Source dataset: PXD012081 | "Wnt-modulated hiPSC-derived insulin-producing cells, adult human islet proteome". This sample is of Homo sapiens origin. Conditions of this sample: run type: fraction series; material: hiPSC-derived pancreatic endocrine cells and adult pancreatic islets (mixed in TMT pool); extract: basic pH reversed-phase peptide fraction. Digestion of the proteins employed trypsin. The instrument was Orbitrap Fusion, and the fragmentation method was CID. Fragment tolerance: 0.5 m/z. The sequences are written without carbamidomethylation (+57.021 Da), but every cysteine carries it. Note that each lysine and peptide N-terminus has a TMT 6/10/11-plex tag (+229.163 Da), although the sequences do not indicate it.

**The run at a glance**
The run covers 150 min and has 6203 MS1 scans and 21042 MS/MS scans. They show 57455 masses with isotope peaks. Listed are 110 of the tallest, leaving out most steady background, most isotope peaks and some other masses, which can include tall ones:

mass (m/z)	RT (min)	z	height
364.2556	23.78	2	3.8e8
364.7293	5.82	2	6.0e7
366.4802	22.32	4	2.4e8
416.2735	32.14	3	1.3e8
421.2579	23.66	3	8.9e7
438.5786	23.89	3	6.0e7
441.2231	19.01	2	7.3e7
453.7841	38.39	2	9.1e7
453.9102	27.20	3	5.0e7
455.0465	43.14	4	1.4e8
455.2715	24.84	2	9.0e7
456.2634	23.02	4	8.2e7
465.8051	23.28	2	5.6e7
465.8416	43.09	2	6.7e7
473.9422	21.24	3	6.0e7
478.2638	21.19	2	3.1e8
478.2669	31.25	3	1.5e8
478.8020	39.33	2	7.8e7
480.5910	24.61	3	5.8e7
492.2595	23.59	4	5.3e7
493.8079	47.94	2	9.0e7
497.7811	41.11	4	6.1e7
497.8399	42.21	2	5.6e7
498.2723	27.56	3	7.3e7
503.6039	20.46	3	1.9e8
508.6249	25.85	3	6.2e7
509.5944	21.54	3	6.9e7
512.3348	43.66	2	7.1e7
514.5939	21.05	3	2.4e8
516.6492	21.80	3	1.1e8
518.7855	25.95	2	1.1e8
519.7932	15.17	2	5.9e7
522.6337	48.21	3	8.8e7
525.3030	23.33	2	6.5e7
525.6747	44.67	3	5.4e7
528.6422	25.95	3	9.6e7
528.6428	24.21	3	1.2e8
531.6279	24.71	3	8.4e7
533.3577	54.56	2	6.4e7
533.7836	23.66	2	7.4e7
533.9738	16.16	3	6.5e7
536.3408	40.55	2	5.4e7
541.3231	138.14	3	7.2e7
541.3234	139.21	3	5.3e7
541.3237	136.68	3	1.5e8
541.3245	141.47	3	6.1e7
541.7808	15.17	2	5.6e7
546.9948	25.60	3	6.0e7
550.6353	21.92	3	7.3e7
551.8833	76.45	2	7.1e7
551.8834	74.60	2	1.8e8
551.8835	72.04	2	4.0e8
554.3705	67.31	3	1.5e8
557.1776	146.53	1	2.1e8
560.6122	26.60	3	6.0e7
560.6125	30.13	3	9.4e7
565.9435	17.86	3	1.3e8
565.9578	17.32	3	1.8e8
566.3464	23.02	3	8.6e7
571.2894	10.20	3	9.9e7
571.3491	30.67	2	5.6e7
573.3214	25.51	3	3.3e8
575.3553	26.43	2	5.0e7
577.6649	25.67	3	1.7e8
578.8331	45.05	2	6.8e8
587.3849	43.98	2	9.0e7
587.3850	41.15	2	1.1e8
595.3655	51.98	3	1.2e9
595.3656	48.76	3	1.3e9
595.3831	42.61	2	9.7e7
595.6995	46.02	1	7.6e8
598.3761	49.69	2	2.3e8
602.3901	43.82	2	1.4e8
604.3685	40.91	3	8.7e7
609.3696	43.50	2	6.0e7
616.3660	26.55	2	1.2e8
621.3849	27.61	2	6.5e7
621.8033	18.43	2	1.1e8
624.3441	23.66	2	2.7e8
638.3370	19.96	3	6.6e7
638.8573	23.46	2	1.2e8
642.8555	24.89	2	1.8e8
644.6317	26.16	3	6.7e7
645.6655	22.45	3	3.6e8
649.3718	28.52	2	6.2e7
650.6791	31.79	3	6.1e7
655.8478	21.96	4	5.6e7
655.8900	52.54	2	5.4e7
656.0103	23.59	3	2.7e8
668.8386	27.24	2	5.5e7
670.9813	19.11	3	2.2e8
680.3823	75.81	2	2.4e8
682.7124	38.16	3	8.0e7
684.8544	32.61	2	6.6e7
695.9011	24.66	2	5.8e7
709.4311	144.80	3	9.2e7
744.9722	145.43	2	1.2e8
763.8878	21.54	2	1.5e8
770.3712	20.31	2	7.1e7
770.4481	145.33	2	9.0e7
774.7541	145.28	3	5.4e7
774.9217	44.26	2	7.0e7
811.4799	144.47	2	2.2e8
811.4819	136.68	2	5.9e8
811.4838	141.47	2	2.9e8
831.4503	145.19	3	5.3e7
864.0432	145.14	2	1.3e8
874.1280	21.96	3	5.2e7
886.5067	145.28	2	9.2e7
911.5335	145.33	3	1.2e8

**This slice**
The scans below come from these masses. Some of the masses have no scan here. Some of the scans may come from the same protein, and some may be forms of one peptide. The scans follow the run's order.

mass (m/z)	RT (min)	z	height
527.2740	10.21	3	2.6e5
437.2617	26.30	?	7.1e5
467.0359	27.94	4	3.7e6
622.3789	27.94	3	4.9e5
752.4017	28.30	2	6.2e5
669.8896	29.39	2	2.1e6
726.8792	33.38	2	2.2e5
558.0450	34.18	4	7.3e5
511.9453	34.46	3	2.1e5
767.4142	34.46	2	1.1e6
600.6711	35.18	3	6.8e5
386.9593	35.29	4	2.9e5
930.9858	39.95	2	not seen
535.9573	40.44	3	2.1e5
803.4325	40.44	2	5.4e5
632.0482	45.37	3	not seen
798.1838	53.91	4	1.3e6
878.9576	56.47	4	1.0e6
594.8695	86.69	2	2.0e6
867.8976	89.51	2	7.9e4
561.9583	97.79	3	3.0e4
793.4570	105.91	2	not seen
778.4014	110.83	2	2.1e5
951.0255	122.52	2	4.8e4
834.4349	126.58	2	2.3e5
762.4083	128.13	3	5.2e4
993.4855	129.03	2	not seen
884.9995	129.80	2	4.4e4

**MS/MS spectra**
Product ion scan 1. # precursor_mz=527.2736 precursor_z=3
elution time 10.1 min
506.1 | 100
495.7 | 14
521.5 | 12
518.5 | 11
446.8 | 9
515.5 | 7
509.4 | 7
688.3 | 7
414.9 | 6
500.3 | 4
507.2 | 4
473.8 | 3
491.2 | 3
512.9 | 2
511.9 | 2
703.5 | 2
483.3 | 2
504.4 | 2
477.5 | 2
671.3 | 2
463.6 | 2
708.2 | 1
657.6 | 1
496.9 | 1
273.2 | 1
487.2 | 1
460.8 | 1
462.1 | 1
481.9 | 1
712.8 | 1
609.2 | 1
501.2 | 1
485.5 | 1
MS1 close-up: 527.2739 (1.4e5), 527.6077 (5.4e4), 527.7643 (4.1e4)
Interpretation: TNQDAM[+15.9949]ETLRR
ID confidence: probable
Other possibilities: none
Fragment ions: 495.7 is y8-H2O++ or y8-NH3++; 521.5 is parent-H2O+++; 518.5 is b7++; 446.8 is y7++; 509.4 is b7-H2O++; 688.3 is b4+; 703.5 is b10++

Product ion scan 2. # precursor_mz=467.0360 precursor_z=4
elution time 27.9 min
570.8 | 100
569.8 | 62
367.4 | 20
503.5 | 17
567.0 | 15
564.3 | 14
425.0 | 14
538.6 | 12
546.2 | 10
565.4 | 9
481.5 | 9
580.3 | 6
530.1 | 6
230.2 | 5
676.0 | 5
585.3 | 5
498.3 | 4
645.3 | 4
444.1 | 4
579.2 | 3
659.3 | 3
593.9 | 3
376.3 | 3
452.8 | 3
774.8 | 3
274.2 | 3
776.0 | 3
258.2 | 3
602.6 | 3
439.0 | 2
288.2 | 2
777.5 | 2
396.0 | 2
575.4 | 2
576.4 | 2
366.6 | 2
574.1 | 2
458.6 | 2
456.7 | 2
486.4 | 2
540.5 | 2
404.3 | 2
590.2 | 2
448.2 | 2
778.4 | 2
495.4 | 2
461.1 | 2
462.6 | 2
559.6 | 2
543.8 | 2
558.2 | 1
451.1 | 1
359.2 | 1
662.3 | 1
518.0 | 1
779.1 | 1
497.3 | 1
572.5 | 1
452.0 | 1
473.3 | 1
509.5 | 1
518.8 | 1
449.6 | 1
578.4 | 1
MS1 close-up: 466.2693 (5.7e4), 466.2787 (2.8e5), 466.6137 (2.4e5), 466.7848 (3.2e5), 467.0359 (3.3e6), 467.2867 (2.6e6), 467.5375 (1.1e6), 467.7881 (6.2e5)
Interpretation: ERFQNLDKK
ID confidence: secure
Other possibilities: none
Fragment ions: 367.4 is y2++; 567.0 is b7++; 425.0 is y3++; 538.6 is y5++; 481.5 is y4++; 676.0 is y7++; 498.3 is b2-NH3+; 645.3 is b3-NH3+; 376.3 is y1+; 452.8 is b5++; 602.6 is y6++

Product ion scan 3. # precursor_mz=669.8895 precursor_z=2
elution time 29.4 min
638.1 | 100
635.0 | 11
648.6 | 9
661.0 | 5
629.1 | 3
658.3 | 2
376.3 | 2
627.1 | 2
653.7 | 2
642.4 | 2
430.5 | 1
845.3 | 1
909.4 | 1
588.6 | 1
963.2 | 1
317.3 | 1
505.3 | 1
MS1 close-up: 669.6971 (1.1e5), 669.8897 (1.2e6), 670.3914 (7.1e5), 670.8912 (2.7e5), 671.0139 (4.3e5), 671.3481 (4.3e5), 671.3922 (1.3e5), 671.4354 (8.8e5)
Interpretation: SIGTM[+15.9949]VEK
ID confidence: probable
Other possibilities: none
Fragment ions: 661.0 is parent-H2O++; 376.3 is y1+; 505.3 is y2+

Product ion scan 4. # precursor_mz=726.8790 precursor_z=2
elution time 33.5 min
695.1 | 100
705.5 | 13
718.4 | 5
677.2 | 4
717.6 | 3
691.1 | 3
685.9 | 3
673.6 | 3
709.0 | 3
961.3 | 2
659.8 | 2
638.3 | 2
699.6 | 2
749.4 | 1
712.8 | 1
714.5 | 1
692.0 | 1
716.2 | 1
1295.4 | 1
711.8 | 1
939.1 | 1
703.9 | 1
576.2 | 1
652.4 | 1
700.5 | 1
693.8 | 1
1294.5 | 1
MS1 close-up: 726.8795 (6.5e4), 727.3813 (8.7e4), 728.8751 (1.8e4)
Interpretation: SCVQSAVGM[+15.9949]LR
ID confidence: probable
Other possibilities: none
Fragment ions: 717.6 is parent-H2O++

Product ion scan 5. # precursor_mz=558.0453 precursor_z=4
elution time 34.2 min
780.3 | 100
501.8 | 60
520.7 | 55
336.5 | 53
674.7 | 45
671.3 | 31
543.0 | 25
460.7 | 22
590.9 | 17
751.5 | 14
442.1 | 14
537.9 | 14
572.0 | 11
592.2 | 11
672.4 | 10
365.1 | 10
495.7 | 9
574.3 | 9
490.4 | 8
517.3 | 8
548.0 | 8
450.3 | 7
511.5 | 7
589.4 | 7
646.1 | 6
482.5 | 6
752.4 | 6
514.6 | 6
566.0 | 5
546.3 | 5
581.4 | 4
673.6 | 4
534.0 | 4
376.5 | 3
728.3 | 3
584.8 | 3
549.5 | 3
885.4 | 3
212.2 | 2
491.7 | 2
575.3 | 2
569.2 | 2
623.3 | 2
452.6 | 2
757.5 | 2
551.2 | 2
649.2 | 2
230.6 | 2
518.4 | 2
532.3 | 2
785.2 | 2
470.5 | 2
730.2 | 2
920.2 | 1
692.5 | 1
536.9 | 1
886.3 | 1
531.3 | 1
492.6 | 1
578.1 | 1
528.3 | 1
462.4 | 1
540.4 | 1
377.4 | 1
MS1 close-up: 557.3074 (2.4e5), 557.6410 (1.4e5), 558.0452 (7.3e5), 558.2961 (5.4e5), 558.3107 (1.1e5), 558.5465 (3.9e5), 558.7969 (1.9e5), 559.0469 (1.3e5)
Interpretation: GM[+15.9949]PPPLR[+28.0313]GGPGGPGGPGGPMGR
ID confidence: uncertain
Other possibilities: GMP[+15.9949]PPLR[+28.0313]GGPGGPGGPGGPMGR [outside chance]; GMPPPLR[+28.0313]GGP[+15.9949]GGPGGPGGPMGR [outside chance]
The peaks do not settle the modification site.
Fragment ions (best match): 780.3 is b15++; 336.5 is y7++; 674.7 is b12++; 671.3 is y7+; 751.5 is b14++; 442.1 is y10++ or y4-H2O+; 672.4 is y7+ isotope; 365.1 is y8++; 574.3 is y6+; 517.3 is y5+; 646.1 is b11++; 728.3 is y8+; 575.3 is y6+ isotope; 518.4 is y5+ isotope

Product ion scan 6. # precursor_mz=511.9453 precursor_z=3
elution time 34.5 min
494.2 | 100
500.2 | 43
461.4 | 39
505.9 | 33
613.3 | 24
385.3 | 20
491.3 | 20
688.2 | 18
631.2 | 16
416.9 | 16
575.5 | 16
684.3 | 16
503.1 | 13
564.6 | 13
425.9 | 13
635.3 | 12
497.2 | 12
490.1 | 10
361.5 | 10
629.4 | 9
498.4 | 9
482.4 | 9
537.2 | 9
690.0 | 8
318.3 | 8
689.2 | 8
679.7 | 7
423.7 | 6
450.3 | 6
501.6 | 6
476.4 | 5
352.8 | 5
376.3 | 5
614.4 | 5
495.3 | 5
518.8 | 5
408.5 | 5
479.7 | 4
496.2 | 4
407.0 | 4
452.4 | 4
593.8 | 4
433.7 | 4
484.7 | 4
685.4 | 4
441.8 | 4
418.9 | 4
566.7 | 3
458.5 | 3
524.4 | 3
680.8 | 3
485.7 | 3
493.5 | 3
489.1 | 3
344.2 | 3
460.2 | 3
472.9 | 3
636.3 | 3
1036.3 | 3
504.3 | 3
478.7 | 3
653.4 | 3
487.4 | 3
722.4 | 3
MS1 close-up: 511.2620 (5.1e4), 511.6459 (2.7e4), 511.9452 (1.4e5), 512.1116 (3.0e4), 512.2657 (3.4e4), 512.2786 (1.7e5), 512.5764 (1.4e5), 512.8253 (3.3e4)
Interpretation: NYQSQADIPIR
ID confidence: secure
Other possibilities: none
Fragment ions: 461.4 is b6++; 505.9 is parent-H2O+++; 613.3 is y5+; 385.3 is y3+; 416.9 is b5-H2O++; 575.5 is b8++; 684.3 is y6+; 425.9 is b5++; 635.3 is b3+; 490.1 is b2-NH3+; 450.3 is y8++; 614.4 is y5+ isotope; 407.0 is y7++; 685.4 is y6+ isotope; 344.2 is b1+; 636.3 is b3+ isotope; 722.4 is b4+

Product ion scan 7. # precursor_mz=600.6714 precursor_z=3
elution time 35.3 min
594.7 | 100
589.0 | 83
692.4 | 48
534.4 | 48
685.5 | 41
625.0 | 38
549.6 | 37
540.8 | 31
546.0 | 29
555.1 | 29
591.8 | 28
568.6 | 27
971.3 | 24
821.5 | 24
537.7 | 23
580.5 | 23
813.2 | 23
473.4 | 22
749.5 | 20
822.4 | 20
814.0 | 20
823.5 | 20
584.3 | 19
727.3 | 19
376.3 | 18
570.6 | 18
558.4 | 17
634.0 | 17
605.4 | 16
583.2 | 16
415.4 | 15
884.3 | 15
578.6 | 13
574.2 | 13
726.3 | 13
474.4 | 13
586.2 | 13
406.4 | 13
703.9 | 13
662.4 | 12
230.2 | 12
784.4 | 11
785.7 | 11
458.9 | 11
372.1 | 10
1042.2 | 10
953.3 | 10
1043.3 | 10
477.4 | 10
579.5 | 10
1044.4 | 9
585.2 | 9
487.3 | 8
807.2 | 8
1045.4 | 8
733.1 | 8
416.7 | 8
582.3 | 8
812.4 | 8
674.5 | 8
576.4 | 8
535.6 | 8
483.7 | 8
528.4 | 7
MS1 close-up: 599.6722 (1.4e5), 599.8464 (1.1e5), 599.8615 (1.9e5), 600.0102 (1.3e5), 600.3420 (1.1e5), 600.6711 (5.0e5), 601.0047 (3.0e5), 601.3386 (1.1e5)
Interpretation: NLLDQASHSAGTK
ID confidence: secure
Other possibilities: none
Fragment ions: 594.7 is parent-H2O+++; 692.4 is y5+; 534.4 is y3+; 685.5 is b4+; 625.0 is b10-H2O++; 546.0 is b8-H2O++; 555.1 is b8++; 376.3 is y1+; 570.6 is b3+; 558.4 is y9++; 634.0 is b10++; 605.4 is y4+; 415.4 is y6++; 662.4 is b11++; 458.9 is y7++; 477.4 is y2+; 812.4 is y6-NH3+; 674.5 is y5-H2O+; 535.6 is y3+ isotope

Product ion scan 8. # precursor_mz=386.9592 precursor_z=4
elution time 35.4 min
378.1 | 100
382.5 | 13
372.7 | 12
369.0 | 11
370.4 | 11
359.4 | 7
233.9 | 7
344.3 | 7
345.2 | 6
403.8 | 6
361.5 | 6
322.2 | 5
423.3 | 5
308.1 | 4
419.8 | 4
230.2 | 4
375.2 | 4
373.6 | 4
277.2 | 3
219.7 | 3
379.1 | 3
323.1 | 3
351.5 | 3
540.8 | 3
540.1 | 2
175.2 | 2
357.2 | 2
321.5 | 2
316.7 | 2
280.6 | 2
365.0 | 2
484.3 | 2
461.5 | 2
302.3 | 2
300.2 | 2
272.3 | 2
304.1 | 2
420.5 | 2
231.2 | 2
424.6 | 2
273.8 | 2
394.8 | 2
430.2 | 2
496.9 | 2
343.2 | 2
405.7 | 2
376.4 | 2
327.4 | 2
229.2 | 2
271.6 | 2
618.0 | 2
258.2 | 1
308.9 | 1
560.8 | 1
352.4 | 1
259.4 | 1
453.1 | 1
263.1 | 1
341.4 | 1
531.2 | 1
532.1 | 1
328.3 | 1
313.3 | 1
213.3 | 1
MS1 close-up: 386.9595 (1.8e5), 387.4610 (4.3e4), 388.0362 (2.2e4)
Interpretation: VHSADVFHTFR
ID confidence: secure
Other possibilities: none
Fragment ions: 382.5 is parent-H2O++++; 369.0 is b8-H2O+++; 370.4 is b5++; 403.8 is y6++; 322.2 is y2+; 423.3 is y3+; 419.8 is b6++; 175.2 is y1+

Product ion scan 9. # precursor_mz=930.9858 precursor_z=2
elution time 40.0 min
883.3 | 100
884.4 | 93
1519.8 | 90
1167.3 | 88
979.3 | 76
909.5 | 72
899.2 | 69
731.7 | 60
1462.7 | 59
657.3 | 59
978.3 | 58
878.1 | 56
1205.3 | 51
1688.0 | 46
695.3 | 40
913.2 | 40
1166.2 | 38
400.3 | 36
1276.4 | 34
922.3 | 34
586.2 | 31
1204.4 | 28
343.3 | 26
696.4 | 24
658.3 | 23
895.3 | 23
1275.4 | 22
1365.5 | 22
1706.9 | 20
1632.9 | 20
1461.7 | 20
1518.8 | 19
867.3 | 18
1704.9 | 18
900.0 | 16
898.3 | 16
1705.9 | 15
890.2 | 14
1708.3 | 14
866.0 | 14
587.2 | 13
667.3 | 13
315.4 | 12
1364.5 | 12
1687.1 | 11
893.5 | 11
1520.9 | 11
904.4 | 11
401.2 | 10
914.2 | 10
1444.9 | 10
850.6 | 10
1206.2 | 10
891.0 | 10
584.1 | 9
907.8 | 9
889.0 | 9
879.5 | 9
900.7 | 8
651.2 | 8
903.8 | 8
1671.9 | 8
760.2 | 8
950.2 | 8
Interpretation: LGPPTPGEPEAPAQDR
ID confidence: secure
Other possibilities: none
Fragment ions: 883.3 is y8+; 731.7 is y14++; 657.3 is y6+; 978.3 is b8+; 695.3 is b5+; 1166.2 is y11+; 400.3 is b2+; 922.3 is parent-H2O++; 586.2 is y5+; 1204.4 is b10+; 343.3 is b1+; 658.3 is y6+ isotope; 1275.4 is b11+; 1461.7 is y14+; 1518.8 is y15+; 587.2 is y5+ isotope; 667.3 is a5+; 1364.5 is y13+; 401.2 is b2+ isotope; 584.1 is y11++; 760.2 is y15++

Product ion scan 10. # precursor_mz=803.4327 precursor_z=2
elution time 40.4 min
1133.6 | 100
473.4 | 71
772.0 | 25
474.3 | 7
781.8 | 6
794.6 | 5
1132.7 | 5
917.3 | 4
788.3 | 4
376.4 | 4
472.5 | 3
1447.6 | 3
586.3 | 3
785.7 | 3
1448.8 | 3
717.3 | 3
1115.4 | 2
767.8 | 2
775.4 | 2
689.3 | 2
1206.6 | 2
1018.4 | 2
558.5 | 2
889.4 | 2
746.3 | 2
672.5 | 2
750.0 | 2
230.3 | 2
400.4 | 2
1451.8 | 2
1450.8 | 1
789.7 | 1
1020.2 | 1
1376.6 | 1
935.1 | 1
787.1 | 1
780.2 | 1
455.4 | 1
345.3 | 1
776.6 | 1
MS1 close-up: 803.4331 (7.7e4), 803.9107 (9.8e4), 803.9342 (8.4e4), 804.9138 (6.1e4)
Interpretation: GGILDGEM[+15.9949]DPK
ID confidence: probable
Other possibilities: none
Fragment ions: 1133.6 is b9+; 473.4 is y2+; 474.3 is y2+ isotope; 794.6 is parent-H2O++; 1132.7 is y8-NH3+; 376.4 is y1+; 717.3 is y4-H2O+; 1115.4 is b9-H2O+

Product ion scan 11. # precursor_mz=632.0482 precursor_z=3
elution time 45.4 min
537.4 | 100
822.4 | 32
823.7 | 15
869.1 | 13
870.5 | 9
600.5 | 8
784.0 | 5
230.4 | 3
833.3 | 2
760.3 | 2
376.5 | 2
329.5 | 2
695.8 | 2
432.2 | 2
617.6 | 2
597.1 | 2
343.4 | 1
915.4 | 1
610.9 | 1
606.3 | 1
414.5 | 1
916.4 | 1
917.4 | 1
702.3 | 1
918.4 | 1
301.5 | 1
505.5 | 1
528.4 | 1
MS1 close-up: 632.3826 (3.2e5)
Interpretation: VYNTDPLKEK
ID confidence: secure
Other possibilities: none
Fragment ions: 822.4 is b5+; 760.3 is b9++

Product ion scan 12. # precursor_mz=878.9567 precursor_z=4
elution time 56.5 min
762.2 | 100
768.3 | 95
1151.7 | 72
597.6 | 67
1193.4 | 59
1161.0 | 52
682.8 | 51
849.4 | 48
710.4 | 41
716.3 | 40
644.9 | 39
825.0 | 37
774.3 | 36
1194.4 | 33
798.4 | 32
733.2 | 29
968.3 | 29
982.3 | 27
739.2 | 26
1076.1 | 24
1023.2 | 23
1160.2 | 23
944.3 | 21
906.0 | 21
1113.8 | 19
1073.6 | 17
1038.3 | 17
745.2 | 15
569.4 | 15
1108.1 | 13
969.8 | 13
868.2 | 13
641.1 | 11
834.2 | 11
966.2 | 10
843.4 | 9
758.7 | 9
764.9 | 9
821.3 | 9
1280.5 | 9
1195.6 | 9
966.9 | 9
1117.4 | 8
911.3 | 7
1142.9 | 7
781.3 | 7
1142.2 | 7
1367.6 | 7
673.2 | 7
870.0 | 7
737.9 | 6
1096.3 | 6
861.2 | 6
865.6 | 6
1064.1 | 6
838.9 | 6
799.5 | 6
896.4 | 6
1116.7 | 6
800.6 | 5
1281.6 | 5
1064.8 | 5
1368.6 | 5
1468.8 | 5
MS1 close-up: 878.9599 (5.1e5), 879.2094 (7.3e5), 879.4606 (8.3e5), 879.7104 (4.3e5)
Interpretation: QRQPPGTQQSHSSPGEITSSPQGLDNPALLR
ID confidence: secure
Other possibilities: none
Fragment ions: 1193.4 is y11+; 1161.0 is b20++; 716.3 is b18+++; 825.0 is b13++; 774.3 is b20+++; 1194.4 is y11+ isotope; 798.4 is y7+; 968.3 is y9+; 982.3 is b26+++; 739.2 is b4+; 1023.2 is b17++; 944.3 is b25+++; 906.0 is b24+++; 1113.8 is b30+++; 1073.6 is b18++; 1038.3 is b28+++; 745.2 is b19+++; 569.4 is y5+; 868.2 is b23+++ or y25-H2O+++; 966.2 is b16++; 1280.5 is y12+; 911.3 is y8+; 1367.6 is y13+; 737.9 is b11++; 1096.3 is y10+; 799.5 is y7+ isotope; 1281.6 is y12+ isotope; 1368.6 is y13+ isotope; 1468.8 is y14+

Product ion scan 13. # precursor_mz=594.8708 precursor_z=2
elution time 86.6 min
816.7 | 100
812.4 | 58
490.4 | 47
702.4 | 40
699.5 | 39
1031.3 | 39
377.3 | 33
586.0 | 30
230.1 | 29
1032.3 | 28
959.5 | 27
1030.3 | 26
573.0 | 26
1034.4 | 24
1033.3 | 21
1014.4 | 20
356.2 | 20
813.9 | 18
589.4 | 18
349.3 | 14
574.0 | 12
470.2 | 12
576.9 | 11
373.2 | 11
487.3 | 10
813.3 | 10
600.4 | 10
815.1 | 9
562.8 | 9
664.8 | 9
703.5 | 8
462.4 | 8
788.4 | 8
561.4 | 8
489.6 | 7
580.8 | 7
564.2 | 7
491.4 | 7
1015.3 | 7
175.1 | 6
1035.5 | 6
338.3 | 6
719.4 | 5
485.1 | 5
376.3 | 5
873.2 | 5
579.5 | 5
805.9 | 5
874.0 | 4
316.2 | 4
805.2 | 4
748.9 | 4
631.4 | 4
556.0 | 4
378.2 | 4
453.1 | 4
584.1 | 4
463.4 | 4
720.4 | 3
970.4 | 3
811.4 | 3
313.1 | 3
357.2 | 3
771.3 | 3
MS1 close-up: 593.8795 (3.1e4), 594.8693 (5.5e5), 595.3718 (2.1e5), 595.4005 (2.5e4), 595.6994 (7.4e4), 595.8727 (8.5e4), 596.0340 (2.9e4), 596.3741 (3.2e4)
Interpretation: FIVLNPTR
ID confidence: secure
Other possibilities: none
Fragment ions: 816.7 is b5+; 812.4 is y7+; 490.4 is b2+; 702.4 is b4+; 699.5 is y6+; 377.3 is b1+; 586.0 is parent-H2O++; 1014.4 is b7+; 356.2 is y3-NH3+; 589.4 is b3+; 349.3 is a1+; 470.2 is y4-NH3+; 373.2 is y3+; 487.3 is y4+; 813.3 is y7+ isotope; 600.4 is y5+; 703.5 is b4+ isotope; 462.4 is a2+; 561.4 is a3+; 491.4 is b2+ isotope; 1015.3 is b7+ isotope; 175.1 is y1+; 378.2 is b1+ isotope; 357.2 is y3-NH3+ isotope

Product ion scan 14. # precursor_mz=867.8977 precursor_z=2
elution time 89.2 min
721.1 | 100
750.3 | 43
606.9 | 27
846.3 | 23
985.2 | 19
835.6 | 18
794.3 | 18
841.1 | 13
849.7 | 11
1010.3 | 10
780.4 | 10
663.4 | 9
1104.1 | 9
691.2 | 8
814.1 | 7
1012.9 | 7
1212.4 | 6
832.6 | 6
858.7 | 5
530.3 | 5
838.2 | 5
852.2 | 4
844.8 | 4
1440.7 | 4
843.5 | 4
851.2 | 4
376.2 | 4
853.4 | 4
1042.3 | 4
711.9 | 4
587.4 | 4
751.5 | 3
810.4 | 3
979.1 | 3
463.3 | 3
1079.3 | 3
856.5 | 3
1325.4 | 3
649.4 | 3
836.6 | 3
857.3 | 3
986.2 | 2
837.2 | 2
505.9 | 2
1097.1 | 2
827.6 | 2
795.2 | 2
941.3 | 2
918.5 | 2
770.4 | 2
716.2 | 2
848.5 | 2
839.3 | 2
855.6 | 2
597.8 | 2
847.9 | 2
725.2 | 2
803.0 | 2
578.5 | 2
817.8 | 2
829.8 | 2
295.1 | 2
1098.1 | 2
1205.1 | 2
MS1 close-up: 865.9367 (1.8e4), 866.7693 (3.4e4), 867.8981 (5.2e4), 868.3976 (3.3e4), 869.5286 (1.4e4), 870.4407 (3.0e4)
Interpretation: YHGYPYSDLDFE
ID confidence: secure
Other possibilities: none
Fragment ions: 721.1 is b10++; 750.3 is b4+; 606.9 is b8++; 985.2 is y8+; 794.3 is b11++; 1010.3 is b6+; 663.4 is b9++; 1212.4 is b8+; 530.3 is b2+; 1440.7 is b10+; 587.4 is b3+; 751.5 is b4+ isotope; 1325.4 is b9+; 986.2 is y8+ isotope; 295.1 is y2+

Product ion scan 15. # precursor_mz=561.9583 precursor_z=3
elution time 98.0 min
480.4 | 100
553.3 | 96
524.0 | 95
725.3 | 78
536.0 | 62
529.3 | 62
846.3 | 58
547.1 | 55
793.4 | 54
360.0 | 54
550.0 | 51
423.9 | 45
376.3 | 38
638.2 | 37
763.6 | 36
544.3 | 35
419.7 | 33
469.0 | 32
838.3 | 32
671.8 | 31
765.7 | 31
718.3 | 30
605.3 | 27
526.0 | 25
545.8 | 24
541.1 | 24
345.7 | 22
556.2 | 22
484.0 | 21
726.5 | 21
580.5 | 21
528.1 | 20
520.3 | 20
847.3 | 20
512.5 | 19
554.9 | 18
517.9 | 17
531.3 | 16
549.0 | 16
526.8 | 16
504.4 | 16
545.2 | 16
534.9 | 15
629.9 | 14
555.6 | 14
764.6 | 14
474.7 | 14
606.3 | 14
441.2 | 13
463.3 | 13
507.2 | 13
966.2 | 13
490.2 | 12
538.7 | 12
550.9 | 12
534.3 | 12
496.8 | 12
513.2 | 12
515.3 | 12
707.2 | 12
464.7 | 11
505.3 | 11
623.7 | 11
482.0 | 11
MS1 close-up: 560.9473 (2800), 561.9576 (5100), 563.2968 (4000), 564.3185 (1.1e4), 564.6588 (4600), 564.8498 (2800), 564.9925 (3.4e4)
Interpretation: LM[+15.9949]DLQLSDSNFR
ID confidence: secure
Other possibilities: none
Fragment ions: 480.4 is b6++; 524.0 is b7++; 725.3 is y6+; 846.3 is b5+; 638.2 is y5+; 419.7 is y7++; 838.3 is y7+; 718.3 is b4+; 605.3 is b3+; 556.2 is parent-H2O+++; 484.0 is y8++; 726.5 is y6+ isotope; 847.3 is b5+ isotope; 606.3 is b3+ isotope; 490.2 is b2+

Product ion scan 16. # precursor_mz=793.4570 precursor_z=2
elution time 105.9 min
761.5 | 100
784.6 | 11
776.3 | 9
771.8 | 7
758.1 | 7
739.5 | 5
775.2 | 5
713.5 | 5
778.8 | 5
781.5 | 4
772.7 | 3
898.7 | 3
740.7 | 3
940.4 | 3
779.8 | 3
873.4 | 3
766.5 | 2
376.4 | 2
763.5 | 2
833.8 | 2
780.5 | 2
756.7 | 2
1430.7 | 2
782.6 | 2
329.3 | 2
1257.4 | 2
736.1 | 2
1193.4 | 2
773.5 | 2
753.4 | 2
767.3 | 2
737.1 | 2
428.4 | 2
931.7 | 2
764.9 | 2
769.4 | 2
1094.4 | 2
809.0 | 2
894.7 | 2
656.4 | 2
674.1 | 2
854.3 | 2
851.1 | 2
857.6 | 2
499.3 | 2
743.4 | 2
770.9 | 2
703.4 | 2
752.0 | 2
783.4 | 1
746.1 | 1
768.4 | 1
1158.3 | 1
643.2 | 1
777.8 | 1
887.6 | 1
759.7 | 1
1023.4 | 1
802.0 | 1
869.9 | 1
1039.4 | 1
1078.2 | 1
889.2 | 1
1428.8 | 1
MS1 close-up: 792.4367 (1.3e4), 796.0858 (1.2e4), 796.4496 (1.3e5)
Interpretation: VVAM[+15.9949]GVAPWGVVR
ID confidence: probable
Other possibilities: none
Fragment ions: 713.5 is y6+; 940.4 is y9+; 873.4 is b7+; 766.5 is y7-H2O+; 329.3 is b1+

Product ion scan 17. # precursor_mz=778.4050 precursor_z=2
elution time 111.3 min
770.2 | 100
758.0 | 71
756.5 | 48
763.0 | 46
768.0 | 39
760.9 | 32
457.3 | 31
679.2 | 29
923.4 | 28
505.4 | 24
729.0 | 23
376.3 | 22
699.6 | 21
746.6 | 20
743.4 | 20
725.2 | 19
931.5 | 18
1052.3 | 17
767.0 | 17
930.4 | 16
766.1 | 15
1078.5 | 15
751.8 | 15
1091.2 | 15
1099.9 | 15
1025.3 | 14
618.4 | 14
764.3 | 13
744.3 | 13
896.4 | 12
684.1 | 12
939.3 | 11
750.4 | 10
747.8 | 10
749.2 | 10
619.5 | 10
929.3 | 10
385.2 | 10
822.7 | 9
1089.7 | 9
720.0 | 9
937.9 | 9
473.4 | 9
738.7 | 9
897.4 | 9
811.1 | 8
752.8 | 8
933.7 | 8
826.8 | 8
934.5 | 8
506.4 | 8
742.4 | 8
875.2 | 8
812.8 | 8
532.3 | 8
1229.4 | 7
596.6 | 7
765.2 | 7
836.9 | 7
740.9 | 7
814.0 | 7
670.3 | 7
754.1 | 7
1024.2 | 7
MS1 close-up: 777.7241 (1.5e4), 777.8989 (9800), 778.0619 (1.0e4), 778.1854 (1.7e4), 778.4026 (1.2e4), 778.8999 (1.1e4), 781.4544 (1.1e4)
Interpretation: none found

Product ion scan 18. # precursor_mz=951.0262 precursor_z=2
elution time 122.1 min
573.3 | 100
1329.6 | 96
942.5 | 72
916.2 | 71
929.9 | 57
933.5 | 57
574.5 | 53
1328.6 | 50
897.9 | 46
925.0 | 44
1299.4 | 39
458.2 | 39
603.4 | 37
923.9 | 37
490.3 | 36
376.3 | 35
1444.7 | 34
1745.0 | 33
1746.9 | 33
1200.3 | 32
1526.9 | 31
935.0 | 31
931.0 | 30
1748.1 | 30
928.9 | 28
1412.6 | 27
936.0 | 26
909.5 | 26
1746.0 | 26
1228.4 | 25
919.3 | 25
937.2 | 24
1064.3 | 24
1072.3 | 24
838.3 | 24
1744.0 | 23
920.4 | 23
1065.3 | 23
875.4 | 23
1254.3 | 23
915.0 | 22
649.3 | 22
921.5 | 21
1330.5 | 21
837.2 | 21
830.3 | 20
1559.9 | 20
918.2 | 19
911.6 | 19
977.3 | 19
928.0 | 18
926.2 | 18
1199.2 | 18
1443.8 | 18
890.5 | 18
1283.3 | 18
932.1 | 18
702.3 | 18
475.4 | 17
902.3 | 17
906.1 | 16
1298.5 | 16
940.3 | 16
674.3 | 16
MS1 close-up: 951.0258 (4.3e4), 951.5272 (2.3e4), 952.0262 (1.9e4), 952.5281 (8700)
Interpretation: LDDTYSFQVINK
ID confidence: secure
Other possibilities: none
Fragment ions: 573.3 is b3+; 1328.6 is y9+; 458.2 is b2+; 603.4 is y3+; 490.3 is y2+; 376.3 is y1+; 1443.8 is y10+; 702.3 is y4+; 674.3 is b4+

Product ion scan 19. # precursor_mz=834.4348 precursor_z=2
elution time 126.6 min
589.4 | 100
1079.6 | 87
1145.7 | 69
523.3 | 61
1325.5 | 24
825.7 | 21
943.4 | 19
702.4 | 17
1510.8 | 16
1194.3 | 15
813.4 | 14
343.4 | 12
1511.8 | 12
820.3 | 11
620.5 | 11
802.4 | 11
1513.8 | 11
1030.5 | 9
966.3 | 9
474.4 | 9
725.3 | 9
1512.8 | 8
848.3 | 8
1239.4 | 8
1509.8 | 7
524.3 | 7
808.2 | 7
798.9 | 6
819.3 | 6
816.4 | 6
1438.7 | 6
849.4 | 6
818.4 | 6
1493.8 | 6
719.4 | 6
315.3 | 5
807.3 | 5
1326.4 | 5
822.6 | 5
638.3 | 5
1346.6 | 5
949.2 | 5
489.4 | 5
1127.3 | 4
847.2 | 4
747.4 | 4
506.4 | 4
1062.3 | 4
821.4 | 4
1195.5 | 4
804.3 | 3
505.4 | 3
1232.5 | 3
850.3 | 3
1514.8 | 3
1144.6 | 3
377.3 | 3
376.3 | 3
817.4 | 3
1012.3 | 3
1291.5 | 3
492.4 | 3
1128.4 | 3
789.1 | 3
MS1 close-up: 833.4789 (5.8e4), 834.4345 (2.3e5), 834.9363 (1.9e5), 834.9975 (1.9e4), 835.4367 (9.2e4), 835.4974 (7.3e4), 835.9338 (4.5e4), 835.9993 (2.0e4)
Against scan 15, the neutral mass is about 16.00 Da lighter. Recurring here: scan 15's y5+ and y6+. Shifted by that mass: that scan's b2+ to 474.4, b3+ to 589.4, b4+ to 702.4.
Interpretation: LMDLQLSDSNFR
ID confidence: secure
Other possibilities: none
Fragment ions: 589.4 is b3+; 1079.6 is y9+; 1145.7 is b8+; 523.3 is y4+; 1325.5 is y11+; 825.7 is parent-H2O++; 943.4 is b6+; 702.4 is b4+; 1194.3 is y10+; 813.4 is b5-NH3+; 343.4 is b1+; 820.3 is y7-H2O+; 802.4 is a5+; 1030.5 is b7+; 966.3 is y8+; 474.4 is b2+; 725.3 is y6+; 524.3 is y4+ isotope; 1493.8 is b11+; 315.3 is a1+; 1326.4 is y11+ isotope; 638.3 is y5+; 1346.6 is b10+; 506.4 is y4-NH3+; 1195.5 is y10+ isotope; 505.4 is y4-H2O+; 1232.5 is b9+

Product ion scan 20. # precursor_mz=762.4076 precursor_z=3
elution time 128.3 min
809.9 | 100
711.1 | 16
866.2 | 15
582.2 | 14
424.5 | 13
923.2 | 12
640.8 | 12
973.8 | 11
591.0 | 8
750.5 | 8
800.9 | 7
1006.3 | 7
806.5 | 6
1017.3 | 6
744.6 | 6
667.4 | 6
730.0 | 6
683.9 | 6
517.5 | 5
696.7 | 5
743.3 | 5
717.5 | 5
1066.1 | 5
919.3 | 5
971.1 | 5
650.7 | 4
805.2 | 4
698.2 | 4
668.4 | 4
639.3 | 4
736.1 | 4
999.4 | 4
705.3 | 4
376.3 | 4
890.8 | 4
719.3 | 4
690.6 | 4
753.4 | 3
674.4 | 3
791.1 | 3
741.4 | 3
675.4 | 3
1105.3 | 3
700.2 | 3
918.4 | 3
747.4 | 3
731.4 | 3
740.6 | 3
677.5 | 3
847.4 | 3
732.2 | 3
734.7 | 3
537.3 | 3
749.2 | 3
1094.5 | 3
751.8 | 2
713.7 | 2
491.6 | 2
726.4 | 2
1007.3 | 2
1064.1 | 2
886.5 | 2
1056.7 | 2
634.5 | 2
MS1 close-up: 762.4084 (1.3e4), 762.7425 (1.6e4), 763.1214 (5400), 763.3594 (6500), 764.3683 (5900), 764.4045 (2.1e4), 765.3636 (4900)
Interpretation: RAGYINEFVSISTNLTDR
ID confidence: favoured
Other possibilities: none
Fragment ions: 640.8 is b9++; 591.0 is b8++; 919.3 is y8+; 719.3 is y6+

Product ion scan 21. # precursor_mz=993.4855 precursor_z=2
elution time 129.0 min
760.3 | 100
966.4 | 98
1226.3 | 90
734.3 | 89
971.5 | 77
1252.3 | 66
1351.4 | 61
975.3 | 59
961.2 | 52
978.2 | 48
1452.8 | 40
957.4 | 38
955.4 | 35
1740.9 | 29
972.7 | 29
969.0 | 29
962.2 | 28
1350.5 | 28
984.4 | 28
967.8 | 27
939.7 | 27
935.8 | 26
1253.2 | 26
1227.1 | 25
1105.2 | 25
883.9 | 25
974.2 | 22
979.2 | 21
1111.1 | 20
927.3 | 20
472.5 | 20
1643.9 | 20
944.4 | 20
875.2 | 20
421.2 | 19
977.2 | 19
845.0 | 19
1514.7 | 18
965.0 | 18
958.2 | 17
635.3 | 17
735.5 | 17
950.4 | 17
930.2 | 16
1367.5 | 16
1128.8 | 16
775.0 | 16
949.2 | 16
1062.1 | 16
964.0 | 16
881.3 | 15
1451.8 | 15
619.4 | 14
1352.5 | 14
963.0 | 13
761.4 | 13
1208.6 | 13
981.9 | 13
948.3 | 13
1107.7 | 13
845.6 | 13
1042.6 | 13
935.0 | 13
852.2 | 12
Interpretation: LEFDFTEDTGNIEAR
ID confidence: secure
Other possibilities: none
Fragment ions: 760.3 is y7+; 1226.3 is b8+; 734.3 is b4+; 1252.3 is y11+; 1350.5 is y12-NH3+; 984.4 is parent-H2O++; 1253.2 is y11+ isotope; 1227.1 is b8+ isotope; 1105.2 is y10+; 875.2 is y8+; 1514.7 is y13+; 1367.5 is y12+; 881.3 is b5+; 619.4 is b3+; 761.4 is y7+ isotope; 1208.6 is b8-H2O+

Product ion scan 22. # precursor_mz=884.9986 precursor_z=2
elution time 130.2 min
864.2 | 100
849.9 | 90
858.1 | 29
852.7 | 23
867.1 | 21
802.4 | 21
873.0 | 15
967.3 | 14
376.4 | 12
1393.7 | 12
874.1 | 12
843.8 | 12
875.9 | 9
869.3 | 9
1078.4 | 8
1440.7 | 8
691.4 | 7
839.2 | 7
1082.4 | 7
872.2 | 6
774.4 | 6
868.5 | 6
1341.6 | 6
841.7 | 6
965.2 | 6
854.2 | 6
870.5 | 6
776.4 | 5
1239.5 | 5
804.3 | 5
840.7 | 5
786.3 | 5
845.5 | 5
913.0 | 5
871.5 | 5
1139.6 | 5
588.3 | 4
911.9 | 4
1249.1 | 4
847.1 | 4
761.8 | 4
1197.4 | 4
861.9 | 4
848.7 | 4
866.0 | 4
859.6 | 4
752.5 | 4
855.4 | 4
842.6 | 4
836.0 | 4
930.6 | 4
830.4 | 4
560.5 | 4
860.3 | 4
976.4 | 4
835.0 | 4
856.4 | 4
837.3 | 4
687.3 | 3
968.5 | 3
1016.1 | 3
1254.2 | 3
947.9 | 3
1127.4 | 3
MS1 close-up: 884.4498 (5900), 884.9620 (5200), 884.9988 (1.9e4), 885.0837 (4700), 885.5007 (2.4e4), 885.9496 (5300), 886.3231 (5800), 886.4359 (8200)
Interpretation: VVCVDYISLDK
ID confidence: secure
Other possibilities: none
Fragment ions: 802.4 is b5+; 967.3 is y6+; 376.4 is y1+; 1393.7 is b10+; 875.9 is parent-H2O++; 1078.4 is b7+; 1440.7 is y10+; 691.4 is y4+; 774.4 is a5+; 1341.6 is y9+; 804.3 is y5+; 588.3 is b3+; 687.3 is b4+; 968.5 is y6+ isotope

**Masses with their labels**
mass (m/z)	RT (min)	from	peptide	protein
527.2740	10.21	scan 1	TNQDAM[+15.9949]ETLRR	PARD3
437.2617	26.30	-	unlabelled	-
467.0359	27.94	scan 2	ERFQNLDKK	ARPC1B
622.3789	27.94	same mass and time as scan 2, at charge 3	ERFQNLDKK	ARPC1B
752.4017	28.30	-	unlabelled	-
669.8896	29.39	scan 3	SIGTM[+15.9949]VEK	MIPEP
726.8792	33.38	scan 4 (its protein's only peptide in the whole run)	SCVQSAVGM[+15.9949]LR	RNF213 (rests on one peptide)
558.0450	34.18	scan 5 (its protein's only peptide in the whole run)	GM[+15.9949]PPPLR[+28.0313]GGPGGPGGPGGPMGR (uncertain)	EWSR1, if the peptide is right (rests on one peptide)
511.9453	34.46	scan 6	NYQSQADIPIR	ZNF638
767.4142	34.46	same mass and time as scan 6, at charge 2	NYQSQADIPIR	ZNF638
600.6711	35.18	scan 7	NLLDQASHSAGTK	TRPM4
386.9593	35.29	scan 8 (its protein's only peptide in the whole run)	VHSADVFHTFR	PTGIS (rests on one peptide)
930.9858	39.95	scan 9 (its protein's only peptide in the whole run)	LGPPTPGEPEAPAQDR	ZNF385A (rests on one peptide)
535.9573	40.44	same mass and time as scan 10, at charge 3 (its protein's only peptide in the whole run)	GGILDGEM[+15.9949]DPK	CRTC2 (rests on one peptide)
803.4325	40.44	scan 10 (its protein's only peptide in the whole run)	GGILDGEM[+15.9949]DPK	CRTC2 (rests on one peptide)
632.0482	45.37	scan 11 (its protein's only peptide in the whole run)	VYNTDPLKEK	WDR45B (rests on one peptide)
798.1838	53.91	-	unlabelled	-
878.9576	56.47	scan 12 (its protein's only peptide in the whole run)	QRQPPGTQQSHSSPGEITSSPQGLDNPALLR	DDI2 (rests on one peptide)
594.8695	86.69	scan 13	FIVLNPTR	PALS2
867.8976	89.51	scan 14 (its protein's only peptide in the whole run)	YHGYPYSDLDFE	TUSC3 (rests on one peptide)
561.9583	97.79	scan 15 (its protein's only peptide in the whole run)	LM[+15.9949]DLQLSDSNFR	THOC1 (rests on one peptide)
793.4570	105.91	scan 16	VVAM[+15.9949]GVAPWGVVR	TRPM4
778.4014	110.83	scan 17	unlabelled	-
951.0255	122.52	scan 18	LDDTYSFQVINK	HEATR1
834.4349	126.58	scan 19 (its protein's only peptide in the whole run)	LMDLQLSDSNFR	THOC1 (rests on one peptide)
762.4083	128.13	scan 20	RAGYINEFVSISTNLTDR (uncertain)	POLR3B, if the peptide is right
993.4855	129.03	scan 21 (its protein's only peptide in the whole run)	LEFDFTEDTGNIEAR	TACC1 (rests on one peptide)
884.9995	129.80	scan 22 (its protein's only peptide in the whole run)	VVCVDYISLDK	ARID4B (rests on one peptide)

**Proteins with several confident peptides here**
- Scans 7 and 16: 2 peptides of Transient receptor potential cation channel subfamily M member 4 (TRPM4, Q8TD43). These scans cover residues 183-195 and 475-487 of its 1214 residues.